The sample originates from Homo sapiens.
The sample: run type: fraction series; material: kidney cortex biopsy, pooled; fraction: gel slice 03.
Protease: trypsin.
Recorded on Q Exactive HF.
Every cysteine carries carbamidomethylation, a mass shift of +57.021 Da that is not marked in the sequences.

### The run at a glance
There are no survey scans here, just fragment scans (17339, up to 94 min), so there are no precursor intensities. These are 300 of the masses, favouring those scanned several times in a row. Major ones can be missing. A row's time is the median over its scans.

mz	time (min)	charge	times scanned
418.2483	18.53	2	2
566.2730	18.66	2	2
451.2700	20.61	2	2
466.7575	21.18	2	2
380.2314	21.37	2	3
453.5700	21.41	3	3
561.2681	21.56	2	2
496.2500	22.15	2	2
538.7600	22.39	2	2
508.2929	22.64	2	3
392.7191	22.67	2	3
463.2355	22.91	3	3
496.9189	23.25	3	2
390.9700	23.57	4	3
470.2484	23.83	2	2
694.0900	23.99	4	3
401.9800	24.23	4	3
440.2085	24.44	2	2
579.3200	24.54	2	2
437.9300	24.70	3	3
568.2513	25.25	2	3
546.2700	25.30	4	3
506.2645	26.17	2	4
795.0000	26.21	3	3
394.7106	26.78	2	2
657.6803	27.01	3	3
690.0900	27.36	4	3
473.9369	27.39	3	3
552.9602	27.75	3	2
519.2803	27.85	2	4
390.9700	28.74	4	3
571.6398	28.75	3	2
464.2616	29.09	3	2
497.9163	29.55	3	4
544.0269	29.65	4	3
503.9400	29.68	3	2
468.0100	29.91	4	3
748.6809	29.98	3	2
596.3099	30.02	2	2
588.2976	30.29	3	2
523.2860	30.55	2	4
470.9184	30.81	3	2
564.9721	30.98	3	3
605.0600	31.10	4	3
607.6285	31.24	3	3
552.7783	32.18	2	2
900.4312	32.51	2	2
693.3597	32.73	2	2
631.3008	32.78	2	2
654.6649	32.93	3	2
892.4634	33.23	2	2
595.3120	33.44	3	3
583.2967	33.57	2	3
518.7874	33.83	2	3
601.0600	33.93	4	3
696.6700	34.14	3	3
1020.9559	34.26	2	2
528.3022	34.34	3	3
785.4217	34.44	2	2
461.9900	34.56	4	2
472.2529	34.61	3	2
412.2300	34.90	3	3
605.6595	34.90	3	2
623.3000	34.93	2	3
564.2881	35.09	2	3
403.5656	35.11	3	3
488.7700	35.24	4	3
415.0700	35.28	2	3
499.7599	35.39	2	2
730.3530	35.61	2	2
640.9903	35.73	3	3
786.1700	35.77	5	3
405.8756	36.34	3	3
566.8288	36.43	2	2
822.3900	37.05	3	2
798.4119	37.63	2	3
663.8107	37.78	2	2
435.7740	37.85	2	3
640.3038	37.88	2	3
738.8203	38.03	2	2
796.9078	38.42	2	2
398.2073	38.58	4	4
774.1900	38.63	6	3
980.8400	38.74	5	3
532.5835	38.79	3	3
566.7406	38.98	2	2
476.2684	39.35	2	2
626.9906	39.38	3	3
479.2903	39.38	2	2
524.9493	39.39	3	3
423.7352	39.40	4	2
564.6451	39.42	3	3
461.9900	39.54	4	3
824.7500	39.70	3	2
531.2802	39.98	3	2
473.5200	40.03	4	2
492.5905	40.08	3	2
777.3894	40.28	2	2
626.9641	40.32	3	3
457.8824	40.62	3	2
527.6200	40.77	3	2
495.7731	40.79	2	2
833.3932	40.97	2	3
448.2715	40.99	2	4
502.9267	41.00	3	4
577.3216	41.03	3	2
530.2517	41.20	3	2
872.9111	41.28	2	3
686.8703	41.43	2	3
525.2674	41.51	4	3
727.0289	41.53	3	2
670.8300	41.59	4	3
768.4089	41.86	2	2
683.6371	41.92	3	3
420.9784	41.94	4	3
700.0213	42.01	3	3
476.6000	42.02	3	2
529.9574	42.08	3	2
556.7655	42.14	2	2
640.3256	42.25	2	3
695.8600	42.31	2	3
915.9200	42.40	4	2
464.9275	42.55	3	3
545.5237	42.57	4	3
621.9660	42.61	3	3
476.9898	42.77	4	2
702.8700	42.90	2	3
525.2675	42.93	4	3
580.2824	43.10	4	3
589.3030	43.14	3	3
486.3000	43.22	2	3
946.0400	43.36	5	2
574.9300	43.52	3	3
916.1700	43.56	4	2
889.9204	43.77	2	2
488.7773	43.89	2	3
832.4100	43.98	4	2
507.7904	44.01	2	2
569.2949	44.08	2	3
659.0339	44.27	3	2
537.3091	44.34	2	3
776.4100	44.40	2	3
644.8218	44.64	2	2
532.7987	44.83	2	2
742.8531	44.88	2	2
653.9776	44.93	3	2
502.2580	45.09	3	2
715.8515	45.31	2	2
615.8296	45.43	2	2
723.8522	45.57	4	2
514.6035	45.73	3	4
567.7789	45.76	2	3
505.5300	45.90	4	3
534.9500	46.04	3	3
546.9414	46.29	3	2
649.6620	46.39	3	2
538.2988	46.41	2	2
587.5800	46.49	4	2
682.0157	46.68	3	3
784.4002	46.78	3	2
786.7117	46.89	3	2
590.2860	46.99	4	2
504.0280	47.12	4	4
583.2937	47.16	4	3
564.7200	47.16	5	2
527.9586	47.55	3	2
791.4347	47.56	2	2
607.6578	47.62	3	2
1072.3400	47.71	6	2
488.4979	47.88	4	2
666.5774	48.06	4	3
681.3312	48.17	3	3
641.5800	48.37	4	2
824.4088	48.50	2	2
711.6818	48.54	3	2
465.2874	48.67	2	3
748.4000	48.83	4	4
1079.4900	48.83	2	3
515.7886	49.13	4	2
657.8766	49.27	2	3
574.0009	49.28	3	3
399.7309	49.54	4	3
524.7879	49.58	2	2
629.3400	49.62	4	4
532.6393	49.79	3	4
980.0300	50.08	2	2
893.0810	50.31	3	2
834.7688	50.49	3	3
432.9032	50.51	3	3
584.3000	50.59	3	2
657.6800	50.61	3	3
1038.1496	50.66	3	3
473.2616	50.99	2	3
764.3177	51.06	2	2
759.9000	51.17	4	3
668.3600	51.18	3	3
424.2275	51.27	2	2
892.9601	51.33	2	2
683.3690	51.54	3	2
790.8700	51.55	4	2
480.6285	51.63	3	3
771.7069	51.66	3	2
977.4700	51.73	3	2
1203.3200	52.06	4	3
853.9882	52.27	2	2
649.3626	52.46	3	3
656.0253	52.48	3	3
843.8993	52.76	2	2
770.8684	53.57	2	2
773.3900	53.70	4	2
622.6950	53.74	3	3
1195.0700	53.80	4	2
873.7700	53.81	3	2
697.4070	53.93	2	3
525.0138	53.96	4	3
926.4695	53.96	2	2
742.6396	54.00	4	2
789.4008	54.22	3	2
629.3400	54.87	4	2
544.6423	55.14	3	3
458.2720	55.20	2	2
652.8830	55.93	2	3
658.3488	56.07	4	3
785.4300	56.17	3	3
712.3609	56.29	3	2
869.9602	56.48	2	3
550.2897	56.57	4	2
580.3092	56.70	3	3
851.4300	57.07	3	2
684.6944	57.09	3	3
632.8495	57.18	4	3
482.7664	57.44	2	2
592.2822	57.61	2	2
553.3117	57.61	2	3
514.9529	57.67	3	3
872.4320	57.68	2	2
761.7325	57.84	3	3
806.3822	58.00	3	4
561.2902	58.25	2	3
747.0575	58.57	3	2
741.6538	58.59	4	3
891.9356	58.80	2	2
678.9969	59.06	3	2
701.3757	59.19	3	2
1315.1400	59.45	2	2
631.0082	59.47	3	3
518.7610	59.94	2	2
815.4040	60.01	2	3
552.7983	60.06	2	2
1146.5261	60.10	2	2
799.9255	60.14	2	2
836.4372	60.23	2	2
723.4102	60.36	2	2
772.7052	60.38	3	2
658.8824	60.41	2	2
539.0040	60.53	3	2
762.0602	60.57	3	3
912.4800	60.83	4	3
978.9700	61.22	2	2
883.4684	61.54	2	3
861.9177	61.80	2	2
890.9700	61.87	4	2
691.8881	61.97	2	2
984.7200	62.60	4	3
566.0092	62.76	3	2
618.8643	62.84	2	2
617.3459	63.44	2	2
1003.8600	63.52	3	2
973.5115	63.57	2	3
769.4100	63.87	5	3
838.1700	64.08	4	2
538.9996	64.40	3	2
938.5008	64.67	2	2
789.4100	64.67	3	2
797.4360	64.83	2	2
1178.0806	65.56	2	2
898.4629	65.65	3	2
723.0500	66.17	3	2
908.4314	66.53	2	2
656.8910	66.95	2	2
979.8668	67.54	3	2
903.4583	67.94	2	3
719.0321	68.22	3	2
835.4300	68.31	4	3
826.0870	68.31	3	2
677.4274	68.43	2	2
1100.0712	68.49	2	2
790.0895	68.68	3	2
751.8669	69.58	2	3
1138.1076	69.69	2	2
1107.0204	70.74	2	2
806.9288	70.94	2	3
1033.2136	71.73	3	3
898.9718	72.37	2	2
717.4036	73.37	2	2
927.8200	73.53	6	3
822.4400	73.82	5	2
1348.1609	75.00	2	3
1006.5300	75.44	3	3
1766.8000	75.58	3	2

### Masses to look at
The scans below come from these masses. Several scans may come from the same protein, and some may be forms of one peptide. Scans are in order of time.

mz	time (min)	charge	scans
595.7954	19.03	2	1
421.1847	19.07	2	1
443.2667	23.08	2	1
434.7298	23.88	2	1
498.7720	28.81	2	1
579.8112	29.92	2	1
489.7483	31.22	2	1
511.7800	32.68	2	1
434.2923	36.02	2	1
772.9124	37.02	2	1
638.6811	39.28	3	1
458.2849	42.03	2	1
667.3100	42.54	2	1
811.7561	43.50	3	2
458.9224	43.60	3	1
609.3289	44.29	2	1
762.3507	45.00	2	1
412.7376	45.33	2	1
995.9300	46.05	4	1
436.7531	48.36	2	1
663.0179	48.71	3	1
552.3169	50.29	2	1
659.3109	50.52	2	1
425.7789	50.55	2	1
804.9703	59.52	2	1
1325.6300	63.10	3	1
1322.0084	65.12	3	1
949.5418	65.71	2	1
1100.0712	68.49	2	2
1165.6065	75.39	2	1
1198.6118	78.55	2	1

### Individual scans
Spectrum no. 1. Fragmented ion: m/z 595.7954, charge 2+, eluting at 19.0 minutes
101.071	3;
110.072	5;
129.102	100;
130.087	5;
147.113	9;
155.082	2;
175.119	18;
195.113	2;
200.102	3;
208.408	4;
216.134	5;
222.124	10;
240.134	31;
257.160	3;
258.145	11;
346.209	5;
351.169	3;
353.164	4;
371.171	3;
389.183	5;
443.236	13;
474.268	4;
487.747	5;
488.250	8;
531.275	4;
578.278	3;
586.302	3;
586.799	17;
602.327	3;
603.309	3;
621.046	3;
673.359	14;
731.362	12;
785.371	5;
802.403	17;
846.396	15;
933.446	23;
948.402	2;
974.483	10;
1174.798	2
Suggested sequence: EKMEAQQAQK
Confidence: 99%
Alternatives: none in contention
Source protein: A-kinase anchor protein 12 (AKAP12, Q02952)
Fragment annotation: {"101.071": "immonium Q", "129.102": "y1-H2O", "130.087": "y1-NH3", "147.113": "y1", "240.134": "b2-H2O", "257.160": "y2-H2O", "258.145": "b2", "346.209": "y3", "371.171": "b3-H2O", "389.183": "b3", "474.268": "y4", "531.275": "y9++", "602.327": "y5", "673.359": "y6", "785.371": "y7-NH3", "802.403": "y7", "933.446": "y8"}

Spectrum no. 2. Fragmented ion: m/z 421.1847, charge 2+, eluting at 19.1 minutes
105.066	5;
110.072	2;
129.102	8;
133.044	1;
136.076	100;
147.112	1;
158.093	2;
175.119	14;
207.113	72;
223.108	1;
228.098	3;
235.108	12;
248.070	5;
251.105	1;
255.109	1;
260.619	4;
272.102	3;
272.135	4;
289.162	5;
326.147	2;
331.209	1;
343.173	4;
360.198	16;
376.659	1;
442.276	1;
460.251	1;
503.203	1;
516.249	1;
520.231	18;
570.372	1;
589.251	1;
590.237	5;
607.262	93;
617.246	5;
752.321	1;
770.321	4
Suggested sequence: AYSCANR
Confidence: 99%
Alternatives: none in contention
Source protein: Collagen alpha-1(XV) chain (COL15A1, P39059)
Fragment annotation: {"133.044": "immonium C(cam)", "136.076": "immonium Y", "158.093": "y1-NH3", "175.119": "y1", "207.113": "a2", "223.108": "internal YS-CO", "235.108": "b2", "248.070": "internal SC", "251.105": "internal YS", "260.619": "y4++", "272.135": "y2-NH3", "289.162": "y2", "343.173": "y3-NH3", "360.198": "y3", "376.659": "y6-H2O++", "503.203": "y4-NH3", "520.231": "y4", "589.251": "y5-H2O", "590.237": "y5-NH3", "607.262": "y5", "752.321": "y6-H2O", "770.321": "y6"}

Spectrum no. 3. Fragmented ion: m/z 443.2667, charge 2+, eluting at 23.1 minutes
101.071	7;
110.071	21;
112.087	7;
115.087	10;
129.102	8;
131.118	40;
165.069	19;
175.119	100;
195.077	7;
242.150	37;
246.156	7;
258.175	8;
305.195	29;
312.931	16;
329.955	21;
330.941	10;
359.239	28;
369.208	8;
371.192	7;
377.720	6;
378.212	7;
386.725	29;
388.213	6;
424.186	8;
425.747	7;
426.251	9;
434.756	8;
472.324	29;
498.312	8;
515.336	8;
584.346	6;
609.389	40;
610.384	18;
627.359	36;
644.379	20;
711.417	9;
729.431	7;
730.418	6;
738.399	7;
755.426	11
Suggested sequence: LQEALRR
Confidence: 55%
Alternatives: none in contention
Fragment annotation: {"101.071": "immonium Q", "112.087": "immonium R-NH3", "175.119": "y1", "242.150": "b2", "258.175": "y4++", "371.192": "b3", "377.720": "y6-H2O++", "378.212": "y6-NH3++", "386.725": "y6++", "434.756": "prec-NH3++", "498.312": "y4-NH3", "515.336": "y4", "627.359": "y5-NH3", "644.379": "y5", "711.417": "b6", "755.426": "y6-NH3"}

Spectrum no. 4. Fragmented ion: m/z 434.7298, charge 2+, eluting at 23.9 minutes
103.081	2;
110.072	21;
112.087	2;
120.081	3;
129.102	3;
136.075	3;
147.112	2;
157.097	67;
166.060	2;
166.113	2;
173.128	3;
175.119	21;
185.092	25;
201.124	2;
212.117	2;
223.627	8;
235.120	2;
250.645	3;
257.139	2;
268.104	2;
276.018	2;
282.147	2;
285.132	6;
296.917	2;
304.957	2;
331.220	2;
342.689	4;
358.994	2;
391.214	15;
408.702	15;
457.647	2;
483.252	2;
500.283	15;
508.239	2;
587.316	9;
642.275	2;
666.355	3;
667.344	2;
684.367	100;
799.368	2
Suggested sequence: SPPSPVER
Confidence: 99%
Alternatives: none in contention
Source protein: A-kinase anchor protein 12 (AKAP12, Q02952)
Fragment annotation: {"112.087": "immonium R-NH3", "157.097": "a2", "175.119": "y1", "185.092": "b2", "250.645": "y4++", "282.147": "b3", "342.689": "y6++", "391.214": "y7++", "483.252": "y4-NH3", "500.283": "y4", "587.316": "y5", "666.355": "y6-H2O", "667.344": "y6-NH3", "684.367": "y6"}

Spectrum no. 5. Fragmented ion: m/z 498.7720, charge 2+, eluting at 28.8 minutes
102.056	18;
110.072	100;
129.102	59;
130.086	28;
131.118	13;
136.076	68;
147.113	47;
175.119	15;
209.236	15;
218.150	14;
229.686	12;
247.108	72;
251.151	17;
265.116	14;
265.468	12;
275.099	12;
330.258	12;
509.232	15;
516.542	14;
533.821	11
Suggested sequence: no peptide assigned

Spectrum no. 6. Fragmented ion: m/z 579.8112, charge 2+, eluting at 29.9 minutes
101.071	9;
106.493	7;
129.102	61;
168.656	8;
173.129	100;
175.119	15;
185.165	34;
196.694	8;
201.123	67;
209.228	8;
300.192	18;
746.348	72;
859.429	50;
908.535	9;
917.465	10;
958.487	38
Suggested sequence: TVVIGEQEQR
Confidence: 90%
Alternatives: none in contention
Source protein: Protein prune homolog 2 (PRUNE2, Q8WUY3)
Fragment annotation: {"101.071": "immonium Q", "173.129": "a2", "175.119": "y1", "201.123": "b2", "300.192": "b3", "746.348": "y6", "859.429": "y7", "958.487": "y8"}

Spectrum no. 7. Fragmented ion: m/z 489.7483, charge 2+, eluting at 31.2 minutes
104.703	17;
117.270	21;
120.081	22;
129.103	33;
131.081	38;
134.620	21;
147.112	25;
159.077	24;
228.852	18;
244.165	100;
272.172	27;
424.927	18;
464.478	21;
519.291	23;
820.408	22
Suggested sequence: ASDSVFQPK
Confidence: 99%
Alternatives: none in contention
Source protein: Protein prune homolog 2 (PRUNE2, Q8WUY3)
Fragment annotation: {"120.081": "immonium F", "129.103": "y1-H2O", "131.081": "a2", "147.112": "y1", "159.077": "b2", "244.165": "y2", "519.291": "y4"}

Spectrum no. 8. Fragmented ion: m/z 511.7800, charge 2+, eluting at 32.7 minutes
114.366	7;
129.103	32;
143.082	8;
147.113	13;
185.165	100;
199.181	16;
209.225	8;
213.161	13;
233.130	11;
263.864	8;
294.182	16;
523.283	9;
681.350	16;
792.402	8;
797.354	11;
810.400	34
Suggested sequence: LVEASTQFK
Confidence: 99%
Alternatives: none in contention
Source protein: Solute carrier family 12 member 1 (SLC12A1, Q13621)
Fragment annotation: {"129.103": "y1-H2O", "147.113": "y1", "185.165": "a2", "213.161": "b2", "294.182": "y2", "523.283": "y4", "681.350": "y6", "792.402": "y7-H2O", "810.400": "y7"}

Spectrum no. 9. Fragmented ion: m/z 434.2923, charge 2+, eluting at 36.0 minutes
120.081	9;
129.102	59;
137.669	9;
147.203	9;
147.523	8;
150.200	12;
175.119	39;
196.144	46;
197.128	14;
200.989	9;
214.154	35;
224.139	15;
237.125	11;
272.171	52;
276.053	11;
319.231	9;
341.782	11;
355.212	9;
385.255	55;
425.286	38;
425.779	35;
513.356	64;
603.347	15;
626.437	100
Suggested sequence: QLLKLPR
Confidence: 99%
Alternatives: none in contention
Source protein: N-acetyltransferase 8 (NAT8, Q9UHE5)
Fragment annotation: {"175.119": "y1", "214.154": "a2", "224.139": "b2-H2O", "272.171": "y2", "385.255": "y3", "425.286": "prec-H2O++", "425.779": "prec-NH3++", "513.356": "y4", "626.437": "y5"}

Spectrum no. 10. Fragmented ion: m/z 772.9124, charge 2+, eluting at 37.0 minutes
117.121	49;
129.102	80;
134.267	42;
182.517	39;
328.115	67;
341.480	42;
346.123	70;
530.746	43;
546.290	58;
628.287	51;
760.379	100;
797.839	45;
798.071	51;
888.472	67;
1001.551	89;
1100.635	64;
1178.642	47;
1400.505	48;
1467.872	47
Suggested sequence: ETDVVLKVDAQEAK
Confidence: 90%
Alternatives: none in contention
Source protein: A-kinase anchor protein 12 (AKAP12, Q02952)
Fragment annotation: {"129.102": "y1-H2O", "328.115": "b3-H2O", "346.123": "b3", "546.290": "y5", "760.379": "y7", "888.472": "y8", "1001.551": "y9", "1100.635": "y10"}

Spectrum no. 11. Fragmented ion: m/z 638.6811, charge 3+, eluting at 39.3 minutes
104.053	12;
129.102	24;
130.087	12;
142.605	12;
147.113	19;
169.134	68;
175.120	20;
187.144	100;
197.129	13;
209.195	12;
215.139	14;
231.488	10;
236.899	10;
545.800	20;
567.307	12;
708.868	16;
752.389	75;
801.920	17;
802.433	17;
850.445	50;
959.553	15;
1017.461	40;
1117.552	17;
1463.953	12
Suggested sequence: TLPVSSLVEEGEKQNKR
Confidence: 90%
Alternatives: none in contention
Source protein: DmX-like protein 1 (DMXL1, Q9Y485)
Fragment annotation: {"175.120": "y1", "187.144": "a2", "197.129": "b2-H2O", "215.139": "b2", "567.307": "b6-H2O", "708.868": "y12++", "752.389": "y13++", "801.920": "y14++", "802.433": "y6", "850.445": "y15++", "1117.552": "y9"}

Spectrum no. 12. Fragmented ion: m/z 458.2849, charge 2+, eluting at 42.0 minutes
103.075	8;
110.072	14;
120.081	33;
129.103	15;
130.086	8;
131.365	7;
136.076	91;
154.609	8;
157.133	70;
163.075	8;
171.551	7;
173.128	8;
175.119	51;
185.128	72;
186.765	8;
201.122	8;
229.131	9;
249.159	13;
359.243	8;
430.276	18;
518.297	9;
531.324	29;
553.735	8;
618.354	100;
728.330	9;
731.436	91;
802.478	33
Suggested sequence: LALSTAIAR
Confidence: 99%
Alternatives: none in contention
Source protein: Monocarboxylate transporter 5 (SLC16A4, O15374)
Fragment annotation: {"157.133": "a2", "173.128": "internal LS-CO", "175.119": "y1", "185.128": "b2", "201.122": "internal LS", "229.131": "y2-NH3", "359.243": "y3", "430.276": "y4", "531.324": "y5", "618.354": "y6", "731.436": "y7", "802.478": "y8"}

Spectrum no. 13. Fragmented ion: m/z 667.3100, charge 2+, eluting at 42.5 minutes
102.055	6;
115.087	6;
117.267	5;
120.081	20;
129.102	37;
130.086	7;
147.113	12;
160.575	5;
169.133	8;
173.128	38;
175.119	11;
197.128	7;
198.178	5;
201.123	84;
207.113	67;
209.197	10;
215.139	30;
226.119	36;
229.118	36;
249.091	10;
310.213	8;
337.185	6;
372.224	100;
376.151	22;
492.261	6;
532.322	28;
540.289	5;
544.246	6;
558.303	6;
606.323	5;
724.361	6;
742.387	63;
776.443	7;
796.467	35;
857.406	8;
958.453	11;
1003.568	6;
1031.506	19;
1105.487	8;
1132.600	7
Suggested sequence: DIM(+15.99)TDPSWPQK
Confidence: 99%
Alternatives: none in contention
Source protein: Collagen alpha-1(XV) chain (COL15A1, P39059)
Fragment annotation: {"129.102": "y1-H2O", "130.086": "y1-NH3", "147.113": "y1", "201.123": "a2", "226.119": "internal PQ", "229.118": "b2", "249.091": "internal M(+15.99)T", "372.224": "y3", "376.151": "b3", "540.289": "y4-H2O", "544.246": "y9-H2O++", "558.303": "y4", "742.387": "y6", "857.406": "y7", "958.453": "y8", "1105.487": "y9"}

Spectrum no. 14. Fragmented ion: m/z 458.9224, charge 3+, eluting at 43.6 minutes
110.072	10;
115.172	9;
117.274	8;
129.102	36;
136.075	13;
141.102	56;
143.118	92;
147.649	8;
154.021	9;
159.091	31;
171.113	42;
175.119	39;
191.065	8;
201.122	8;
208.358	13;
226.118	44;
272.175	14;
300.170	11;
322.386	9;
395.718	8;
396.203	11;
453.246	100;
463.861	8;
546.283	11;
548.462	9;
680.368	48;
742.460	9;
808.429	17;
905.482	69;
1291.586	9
Suggested sequence: AVIWPQYVKDR
Confidence: 99%
Alternatives: none in contention
Source protein: Growth hormone-inducible transmembrane protein (GHITM, Q9H3K2)
Fragment annotation: {"136.075": "immonium Y", "143.118": "a2", "159.091": "immonium W", "171.113": "b2", "175.119": "y1", "226.118": "internal PQ", "272.175": "internal IW-CO", "300.170": "internal IW", "395.718": "y6-H2O++", "396.203": "y6-NH3++", "453.246": "y7++", "546.283": "y8++", "680.368": "y5", "808.429": "y6", "905.482": "y7"}

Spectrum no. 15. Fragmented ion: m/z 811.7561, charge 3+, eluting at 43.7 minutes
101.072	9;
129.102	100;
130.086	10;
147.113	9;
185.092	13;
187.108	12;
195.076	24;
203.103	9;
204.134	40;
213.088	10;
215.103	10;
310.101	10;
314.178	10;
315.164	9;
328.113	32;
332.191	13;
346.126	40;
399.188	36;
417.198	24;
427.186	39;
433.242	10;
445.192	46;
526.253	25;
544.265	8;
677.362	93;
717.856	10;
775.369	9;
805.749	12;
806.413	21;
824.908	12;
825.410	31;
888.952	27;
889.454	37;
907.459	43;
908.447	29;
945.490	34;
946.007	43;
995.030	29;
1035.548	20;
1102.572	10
Suggested sequence: ETDVVLKVDAQEAKTEPFTQGK
Confidence: 99%
Alternatives: none in contention
Source protein: A-kinase anchor protein 12 (AKAP12, Q02952)
Fragment annotation: {"101.072": "immonium Q", "129.102": "y1-H2O", "130.086": "y1-NH3", "147.113": "y1", "187.108": "y2-NH3", "203.103": "a2", "204.134": "y2", "213.088": "b2-H2O", "215.103": "internal DV", "315.164": "y3-NH3", "328.113": "b3-H2O", "332.191": "y3", "346.126": "b3", "417.198": "a4", "427.186": "b4-H2O", "433.242": "y4", "445.192": "b4", "526.253": "b5-H2O", "544.265": "b5", "677.362": "y6", "717.856": "y13++", "775.369": "y14++", "805.749": "prec-H2O+++", "806.413": "y7", "824.908": "y15++", "888.952": "y16++", "889.454": "y8-H2O", "907.459": "y8", "945.490": "y17++", "995.030": "y18++", "1035.548": "y9"}

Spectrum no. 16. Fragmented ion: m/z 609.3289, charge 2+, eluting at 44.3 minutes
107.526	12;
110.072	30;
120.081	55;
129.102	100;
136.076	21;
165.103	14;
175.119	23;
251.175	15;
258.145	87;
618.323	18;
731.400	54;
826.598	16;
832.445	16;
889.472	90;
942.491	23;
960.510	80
Suggested sequence: SGLAGTINLSER
Confidence: 99%
Alternatives: none in contention
Source protein: DmX-like protein 1 (DMXL1, Q9Y485)
Fragment annotation: {"175.119": "y1", "258.145": "b3", "618.323": "y5", "731.400": "y6", "832.445": "y7", "889.472": "y8", "942.491": "y9-H2O", "960.510": "y9"}

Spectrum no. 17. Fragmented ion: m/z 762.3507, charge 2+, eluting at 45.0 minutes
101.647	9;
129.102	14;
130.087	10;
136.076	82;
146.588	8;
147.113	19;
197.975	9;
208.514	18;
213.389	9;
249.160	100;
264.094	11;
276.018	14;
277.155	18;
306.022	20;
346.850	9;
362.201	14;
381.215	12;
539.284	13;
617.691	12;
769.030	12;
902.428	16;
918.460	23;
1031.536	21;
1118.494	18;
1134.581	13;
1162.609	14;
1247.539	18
Suggested sequence: LYESEFDTSAAYK
Confidence: 99%
Alternatives: none in contention
Source protein: DmX-like protein 1 (DMXL1, Q9Y485)
Fragment annotation: {"129.102": "y1-H2O", "130.087": "y1-NH3", "136.076": "immonium Y", "147.113": "y1", "249.160": "a2", "277.155": "b2", "381.215": "y3", "539.284": "y5", "902.428": "y8", "1118.494": "y10", "1247.539": "y11"}

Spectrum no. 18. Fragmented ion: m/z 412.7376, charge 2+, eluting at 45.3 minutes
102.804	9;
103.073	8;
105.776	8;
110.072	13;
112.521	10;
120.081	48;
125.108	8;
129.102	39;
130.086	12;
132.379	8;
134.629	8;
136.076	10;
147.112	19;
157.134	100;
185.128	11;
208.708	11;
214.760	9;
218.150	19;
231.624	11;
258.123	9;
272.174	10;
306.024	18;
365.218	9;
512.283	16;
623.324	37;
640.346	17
Suggested sequence: ALQFFAK
Confidence: 99%
Alternatives: none in contention
Source protein: Solute carrier family 12 member 1 (SLC12A1, Q13621)
Fragment annotation: {"120.081": "immonium F", "129.102": "y1-H2O", "130.086": "y1-NH3", "147.112": "y1", "157.134": "a2", "185.128": "b2", "218.150": "y2", "365.218": "y3", "512.283": "y4", "623.324": "y5-NH3", "640.346": "y5"}

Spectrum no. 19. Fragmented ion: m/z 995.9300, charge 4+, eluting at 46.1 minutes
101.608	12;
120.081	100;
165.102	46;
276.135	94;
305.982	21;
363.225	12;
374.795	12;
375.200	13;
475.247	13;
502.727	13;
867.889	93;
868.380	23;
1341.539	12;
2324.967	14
Suggested sequence: FQVSVIN(+0.98)ENHESSAAADDNTDPPHYEETSFGDEAQK picked at isotope +1
Confidence: 15%
Alternatives: FQVSVINEN(+0.98)HESSAAADDNTDPPHYEETSFGDEAQK picked at isotope +1 (confidence 15%); FQVSVINENHESSAAADDN(+0.98)TDPPHYEETSFGDEAQK picked at isotope +1 (confidence 10%); FQVSVINENHESSAAADDNTDPPHYEETSFGDEAQK picked at isotope +2 (confidence 10%)
Source protein: Solute carrier family 12 member 1 (SLC12A1, Q13621), if the peptide is right
Fragment annotation for the leading candidate: {"120.081": "immonium F", "276.135": "b2", "375.200": "b3", "475.247": "y4", "867.889": "y15++", "1341.539": "y25++", "2324.967": "b22-H2O"}

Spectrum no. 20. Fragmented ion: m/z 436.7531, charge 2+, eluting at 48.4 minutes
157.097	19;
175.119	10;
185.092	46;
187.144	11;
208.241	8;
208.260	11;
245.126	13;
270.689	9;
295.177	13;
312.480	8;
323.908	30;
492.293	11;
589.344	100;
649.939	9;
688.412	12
Suggested sequence: SPVPFLGR
Confidence: 99%
Alternatives: none in contention
Source protein: Sarcosine dehydrogenase, mitochondrial (SARDH, Q9UL12)
Fragment annotation: {"157.097": "a2", "175.119": "y1", "185.092": "b2", "245.126": "internal PF", "295.177": "y5++", "492.293": "y4", "589.344": "y5", "688.412": "y6"}

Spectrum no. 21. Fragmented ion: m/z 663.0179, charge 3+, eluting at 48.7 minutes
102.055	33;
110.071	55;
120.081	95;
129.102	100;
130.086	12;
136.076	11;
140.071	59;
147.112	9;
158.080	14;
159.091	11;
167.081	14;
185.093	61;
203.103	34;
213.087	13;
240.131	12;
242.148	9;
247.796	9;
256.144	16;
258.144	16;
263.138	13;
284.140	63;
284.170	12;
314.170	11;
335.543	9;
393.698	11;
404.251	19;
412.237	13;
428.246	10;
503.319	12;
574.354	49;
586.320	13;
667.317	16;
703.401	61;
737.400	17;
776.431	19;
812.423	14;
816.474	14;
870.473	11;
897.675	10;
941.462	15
Suggested sequence: ETPWKITDAELEAVKEK
Confidence: 90%
Alternatives: none in contention
Source protein: Solute carrier family 12 member 1 (SLC12A1, Q13621)
Fragment annotation: {"102.055": "a1", "129.102": "y1-H2O", "130.086": "y1-NH3", "147.112": "y1", "159.091": "immonium W", "203.103": "a2", "213.087": "b2-H2O", "258.144": "y2-H2O", "314.170": "internal AEL", "404.251": "y3", "428.246": "internal EAVK", "503.319": "y4", "574.354": "y5", "586.320": "y15+++", "703.401": "y6", "737.400": "y13++", "816.474": "y7", "870.473": "y15-NH3++"}

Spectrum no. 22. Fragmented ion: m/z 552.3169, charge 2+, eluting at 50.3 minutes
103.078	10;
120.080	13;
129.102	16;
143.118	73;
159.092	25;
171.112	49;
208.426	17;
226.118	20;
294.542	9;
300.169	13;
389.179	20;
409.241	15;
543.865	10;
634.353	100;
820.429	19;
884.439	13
Compared with scan 14, this peptide measures about 271.13 Da lighter. Shared peaks include that scan's b2. Shifted by that mass: scan 14's y5 to 409.241 (y3 here), y7 to 634.353 (y5 here).
Suggested sequence: AVIWPQYVK
Confidence: 99%
Alternatives: none in contention
Source protein: Growth hormone-inducible transmembrane protein (GHITM, Q9H3K2)
Fragment annotation: {"129.102": "y1-H2O", "143.118": "a2", "159.092": "immonium W", "171.112": "b2", "226.118": "internal PQ", "300.169": "internal IW", "389.179": "internal PQY", "409.241": "y3", "634.353": "y5", "820.429": "y6"}

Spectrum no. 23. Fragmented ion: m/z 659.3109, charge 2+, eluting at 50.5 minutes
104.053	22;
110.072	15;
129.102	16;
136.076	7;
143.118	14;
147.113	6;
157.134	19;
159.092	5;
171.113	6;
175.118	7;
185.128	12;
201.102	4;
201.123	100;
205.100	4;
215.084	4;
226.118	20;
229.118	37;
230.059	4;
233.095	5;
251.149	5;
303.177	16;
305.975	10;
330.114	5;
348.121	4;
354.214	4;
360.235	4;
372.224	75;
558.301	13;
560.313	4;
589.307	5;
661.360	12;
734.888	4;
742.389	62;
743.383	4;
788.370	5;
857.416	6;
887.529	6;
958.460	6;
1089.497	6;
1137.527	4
Compared with scan 13, this peptide measures about 16.00 Da lighter. The peaks in common include scan 13's b2, y1, y3, y4, y6, y7 and y8. Shifted by that mass: scan 13's y9 to 1089.497.
Suggested sequence: DIMTDPSWPQK
Confidence: 99%
Alternatives: none in contention
Source protein: Collagen alpha-1(XV) chain (COL15A1, P39059)
Fragment annotation: {"104.053": "immonium M", "129.102": "y1-H2O", "147.113": "y1", "159.092": "immonium W", "201.123": "a2", "205.100": "internal MT-CO", "215.084": "internal MT-H2O", "226.118": "internal PQ", "229.118": "b2", "233.095": "internal MT", "330.114": "internal MTD-H2O", "348.121": "internal MTD", "354.214": "y3-H2O", "372.224": "y3", "558.301": "y4", "742.389": "y6", "857.416": "y7", "958.460": "y8", "1089.497": "y9"}

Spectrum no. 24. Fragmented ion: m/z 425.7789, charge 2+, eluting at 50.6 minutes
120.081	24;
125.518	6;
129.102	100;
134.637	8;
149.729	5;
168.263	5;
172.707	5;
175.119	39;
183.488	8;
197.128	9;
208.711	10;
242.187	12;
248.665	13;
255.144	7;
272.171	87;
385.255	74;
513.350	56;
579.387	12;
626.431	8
Against scan 9, the neutral mass is about 17.03 Da lighter. The peaks in common include that scan's y1, y2, y3, y4 and y5.
Suggested sequence: (-17.03)-QLLKLPR
Confidence: 99%
Alternatives: none in contention
Source protein: N-acetyltransferase 8 (NAT8, Q9UHE5)
Fragment annotation: {"175.119": "y1", "197.128": "a2", "242.187": "internal LK", "248.665": "y4-NH3++", "255.144": "y2-NH3", "272.171": "y2", "385.255": "y3", "513.350": "y4", "579.387": "b5", "626.431": "y5"}

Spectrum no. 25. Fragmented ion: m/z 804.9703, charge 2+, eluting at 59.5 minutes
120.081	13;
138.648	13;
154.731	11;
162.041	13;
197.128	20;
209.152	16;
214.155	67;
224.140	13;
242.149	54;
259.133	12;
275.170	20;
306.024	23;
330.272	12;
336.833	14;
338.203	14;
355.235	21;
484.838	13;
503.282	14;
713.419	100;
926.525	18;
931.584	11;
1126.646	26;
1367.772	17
Suggested sequence: QLLQTVNVPIIDGAK
Confidence: 99%
Alternatives: none in contention
Source protein: A-kinase anchor protein 12 (AKAP12, Q02952)
Fragment annotation: {"197.128": "internal VP", "214.155": "a2", "224.140": "b2-H2O", "242.149": "b2", "275.170": "y3", "338.203": "b3-NH3", "355.235": "b3", "503.282": "y5", "713.419": "y7", "926.525": "y9", "1126.646": "y11", "1367.772": "y13"}

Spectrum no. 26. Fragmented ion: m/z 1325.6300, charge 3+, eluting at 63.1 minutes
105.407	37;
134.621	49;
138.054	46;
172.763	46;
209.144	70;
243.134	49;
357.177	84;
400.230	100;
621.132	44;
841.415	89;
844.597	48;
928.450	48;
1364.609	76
Suggested sequence: IENVATSIFVTHQEPTPEGDGSWISDSFSPESQPGAR picked at isotope +2
Confidence: 55%
Alternatives: none in contention
Source protein: Protein prune homolog 2 (PRUNE2, Q8WUY3), if the peptide is right
Fragment annotation: {"243.134": "b2", "357.177": "b3", "400.230": "y4", "841.415": "y8", "928.450": "y9", "1364.609": "y13"}

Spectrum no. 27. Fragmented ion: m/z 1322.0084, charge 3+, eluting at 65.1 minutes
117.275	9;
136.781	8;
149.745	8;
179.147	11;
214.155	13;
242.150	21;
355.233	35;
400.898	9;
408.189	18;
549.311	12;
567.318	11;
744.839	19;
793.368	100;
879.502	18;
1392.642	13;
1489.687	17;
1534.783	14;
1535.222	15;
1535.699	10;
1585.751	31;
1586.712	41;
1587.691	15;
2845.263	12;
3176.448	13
Suggested sequence: QLLQTVNVPIIDGAKEVSSLEGSPPPCLGQEEAVCTK
Confidence: 60%
Alternatives: none in contention
Source protein: A-kinase anchor protein 12 (AKAP12, Q02952), if the peptide is right
Fragment annotation: {"214.155": "a2", "242.150": "b2", "355.233": "b3", "408.189": "y3", "567.318": "b5-NH3", "744.839": "y13++", "793.368": "y14++"}

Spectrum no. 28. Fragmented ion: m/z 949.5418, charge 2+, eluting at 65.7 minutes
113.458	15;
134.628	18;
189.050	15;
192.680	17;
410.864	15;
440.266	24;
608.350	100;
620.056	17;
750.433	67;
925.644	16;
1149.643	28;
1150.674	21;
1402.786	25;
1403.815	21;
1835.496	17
Suggested sequence: LLDGPPGVDVTLLPAPPAR
Confidence: 90%
Alternatives: none in contention
Source protein: Transforming acidic coiled-coil-containing protein 2 (TACC2, O95359)
Fragment annotation: {"440.266": "y4", "608.350": "y6", "750.433": "y15++", "1149.643": "y11", "1402.786": "y14"}

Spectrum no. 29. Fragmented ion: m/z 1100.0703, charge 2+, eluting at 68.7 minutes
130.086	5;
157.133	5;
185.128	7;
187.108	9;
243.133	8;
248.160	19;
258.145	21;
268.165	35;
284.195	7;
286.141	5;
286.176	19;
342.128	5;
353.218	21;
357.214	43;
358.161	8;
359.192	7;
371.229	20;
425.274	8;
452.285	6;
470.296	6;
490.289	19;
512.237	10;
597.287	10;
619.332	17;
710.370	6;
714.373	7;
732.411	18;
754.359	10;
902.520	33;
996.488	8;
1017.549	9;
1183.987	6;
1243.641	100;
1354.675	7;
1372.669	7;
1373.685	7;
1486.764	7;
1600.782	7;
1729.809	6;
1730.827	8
Suggested sequence: VSVAIEDLEPEN(+0.98)GILELETK
Confidence: 99%
Alternatives: none in contention
Source protein: A-kinase anchor protein 12 (AKAP12, Q02952)
Fragment annotation: {"130.086": "y1-NH3", "157.133": "internal AI-CO", "185.128": "internal AI", "187.108": "b2", "243.133": "internal IE", "248.160": "y2", "258.145": "internal SVA", "268.165": "b3-H2O", "284.195": "internal VAI", "286.141": "internal N(+0.98)GI", "286.176": "b3", "342.128": "internal PEN(+0.98)", "357.214": "b4", "358.161": "internal IED", "359.192": "y3-H2O", "371.229": "internal SVAI", "452.285": "b5-H2O", "470.296": "b5", "490.289": "y4", "512.237": "internal PEN(+0.98)GI", "619.332": "y5", "714.373": "b7", "732.411": "y6", "902.520": "y8", "1017.549": "y9", "1243.641": "y11", "1354.675": "y12-H2O", "1372.669": "y12", "1600.782": "y14", "1729.809": "y15", "1730.827": "y15 M+1"}

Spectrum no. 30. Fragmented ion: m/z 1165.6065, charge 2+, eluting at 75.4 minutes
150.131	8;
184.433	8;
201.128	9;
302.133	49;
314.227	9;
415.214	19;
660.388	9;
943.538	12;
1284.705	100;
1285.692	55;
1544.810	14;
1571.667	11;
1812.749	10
Suggested sequence: SVDLVSSVDGSPPFPVSLSWVR
Confidence: 60%
Alternatives: none in contention
Source protein: DmX-like protein 1 (DMXL1, Q9Y485), if the peptide is right
Fragment annotation: {"302.133": "b3", "415.214": "b4", "660.388": "y5", "943.538": "y8", "1284.705": "y11"}

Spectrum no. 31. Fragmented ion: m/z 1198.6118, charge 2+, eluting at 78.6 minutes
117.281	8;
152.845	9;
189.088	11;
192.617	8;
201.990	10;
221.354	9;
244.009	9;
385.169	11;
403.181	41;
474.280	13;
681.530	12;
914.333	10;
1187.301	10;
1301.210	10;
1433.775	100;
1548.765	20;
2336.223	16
Suggested sequence: STVDVAFQDPSAVYSELILWR
Confidence: 60%
Alternatives: none in contention
Source protein: DmX-like protein 1 (DMXL1, Q9Y485), if the peptide is right
Fragment annotation: {"189.088": "b2", "385.169": "b4-H2O", "403.181": "b4", "474.280": "y3", "1433.775": "y12"}

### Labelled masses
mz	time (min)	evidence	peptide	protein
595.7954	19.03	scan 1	EKMEAQQAQK	AKAP12
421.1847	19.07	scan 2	AYSCANR	COL15A1
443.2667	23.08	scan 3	LQEALRR (uncertain)	-
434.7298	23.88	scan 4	SPPSPVER	AKAP12
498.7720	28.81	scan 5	unknown	-
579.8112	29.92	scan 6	TVVIGEQEQR	PRUNE2
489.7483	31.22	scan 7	ASDSVFQPK	PRUNE2
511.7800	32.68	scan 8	LVEASTQFK	SLC12A1
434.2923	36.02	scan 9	QLLKLPR	NAT8
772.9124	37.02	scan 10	ETDVVLKVDAQEAK	AKAP12
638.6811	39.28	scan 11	TLPVSSLVEEGEKQNKR	DMXL1
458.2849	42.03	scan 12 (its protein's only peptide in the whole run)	LALSTAIAR	SLC16A4 (rests on one peptide)
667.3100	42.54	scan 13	DIM(+15.99)TDPSWPQK	COL15A1
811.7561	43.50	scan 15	ETDVVLKVDAQEAKTEPFTQGK	AKAP12
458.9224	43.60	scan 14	AVIWPQYVKDR	GHITM
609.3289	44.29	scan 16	SGLAGTINLSER	DMXL1
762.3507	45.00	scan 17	LYESEFDTSAAYK	DMXL1
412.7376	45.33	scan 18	ALQFFAK	SLC12A1
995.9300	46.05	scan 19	FQVSVIN(+0.98)ENHESSAAADDNTDPPHYEETSFGDEAQK picked at isotope +1 (only a guess)	SLC12A1, if the peptide is right
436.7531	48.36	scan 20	SPVPFLGR	SARDH
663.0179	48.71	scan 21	ETPWKITDAELEAVKEK	SLC12A1
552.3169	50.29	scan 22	AVIWPQYVK	GHITM
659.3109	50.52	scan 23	DIMTDPSWPQK	COL15A1
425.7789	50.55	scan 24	(-17.03)-QLLKLPR	NAT8
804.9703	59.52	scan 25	QLLQTVNVPIIDGAK	AKAP12
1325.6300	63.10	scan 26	IENVATSIFVTHQEPTPEGDGSWISDSFSPESQPGAR picked at isotope +2 (uncertain)	PRUNE2, if the peptide is right
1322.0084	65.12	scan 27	QLLQTVNVPIIDGAKEVSSLEGSPPPCLGQEEAVCTK (uncertain)	AKAP12, if the peptide is right
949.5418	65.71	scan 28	LLDGPPGVDVTLLPAPPAR	TACC2
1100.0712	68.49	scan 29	VSVAIEDLEPEN(+0.98)GILELETK	AKAP12
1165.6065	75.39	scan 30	SVDLVSSVDGSPPFPVSLSWVR (uncertain)	DMXL1, if the peptide is right
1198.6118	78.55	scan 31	STVDVAFQDPSAVYSELILWR (uncertain)	DMXL1, if the peptide is right

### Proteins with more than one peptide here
- Scans 1, 4, 10, 15, 25 and 29: 6 peptides of A-kinase anchor protein 12 (AKAP12, Q02952). These scans cover residues 858-867, 1089-1110, 1328-1335, 1373-1387 and 1526-1545 of its 1782 residues. Scan 27 may belong here too.
- Scans 2, 13 and 23: 2 peptides of Collagen alpha-1(XV) chain (COL15A1, P39059). These scans cover residues 1311-1321 and 1366-1372 of its 1388 residues.
- Scans 6 and 7: 2 peptides of Protein prune homolog 2 (PRUNE2, Q8WUY3). These scans cover residues 698-706 and 2884-2893 of its 3088 residues. Scan 26 may belong here too.
- Scans 8, 18 and 21: 3 peptides of Solute carrier family 12 member 1 (SLC12A1, Q13621). These scans cover residues 530-536, 895-903 and 1016-1032 of its 1099 residues. Scan 19 may belong here too.
- Scans 11, 16 and 17: 3 peptides of DmX-like protein 1 (DMXL1, Q9Y485). These scans cover residues 1730-1742, 1844-1855 and 2376-2392 of its 3027 residues. Scans 30 and 31 may belong here too.
- Scans 14 and 22: 2 peptides of Growth hormone-inducible transmembrane protein (GHITM, Q9H3K2). These scans cover residues 113-123 of its 345 residues.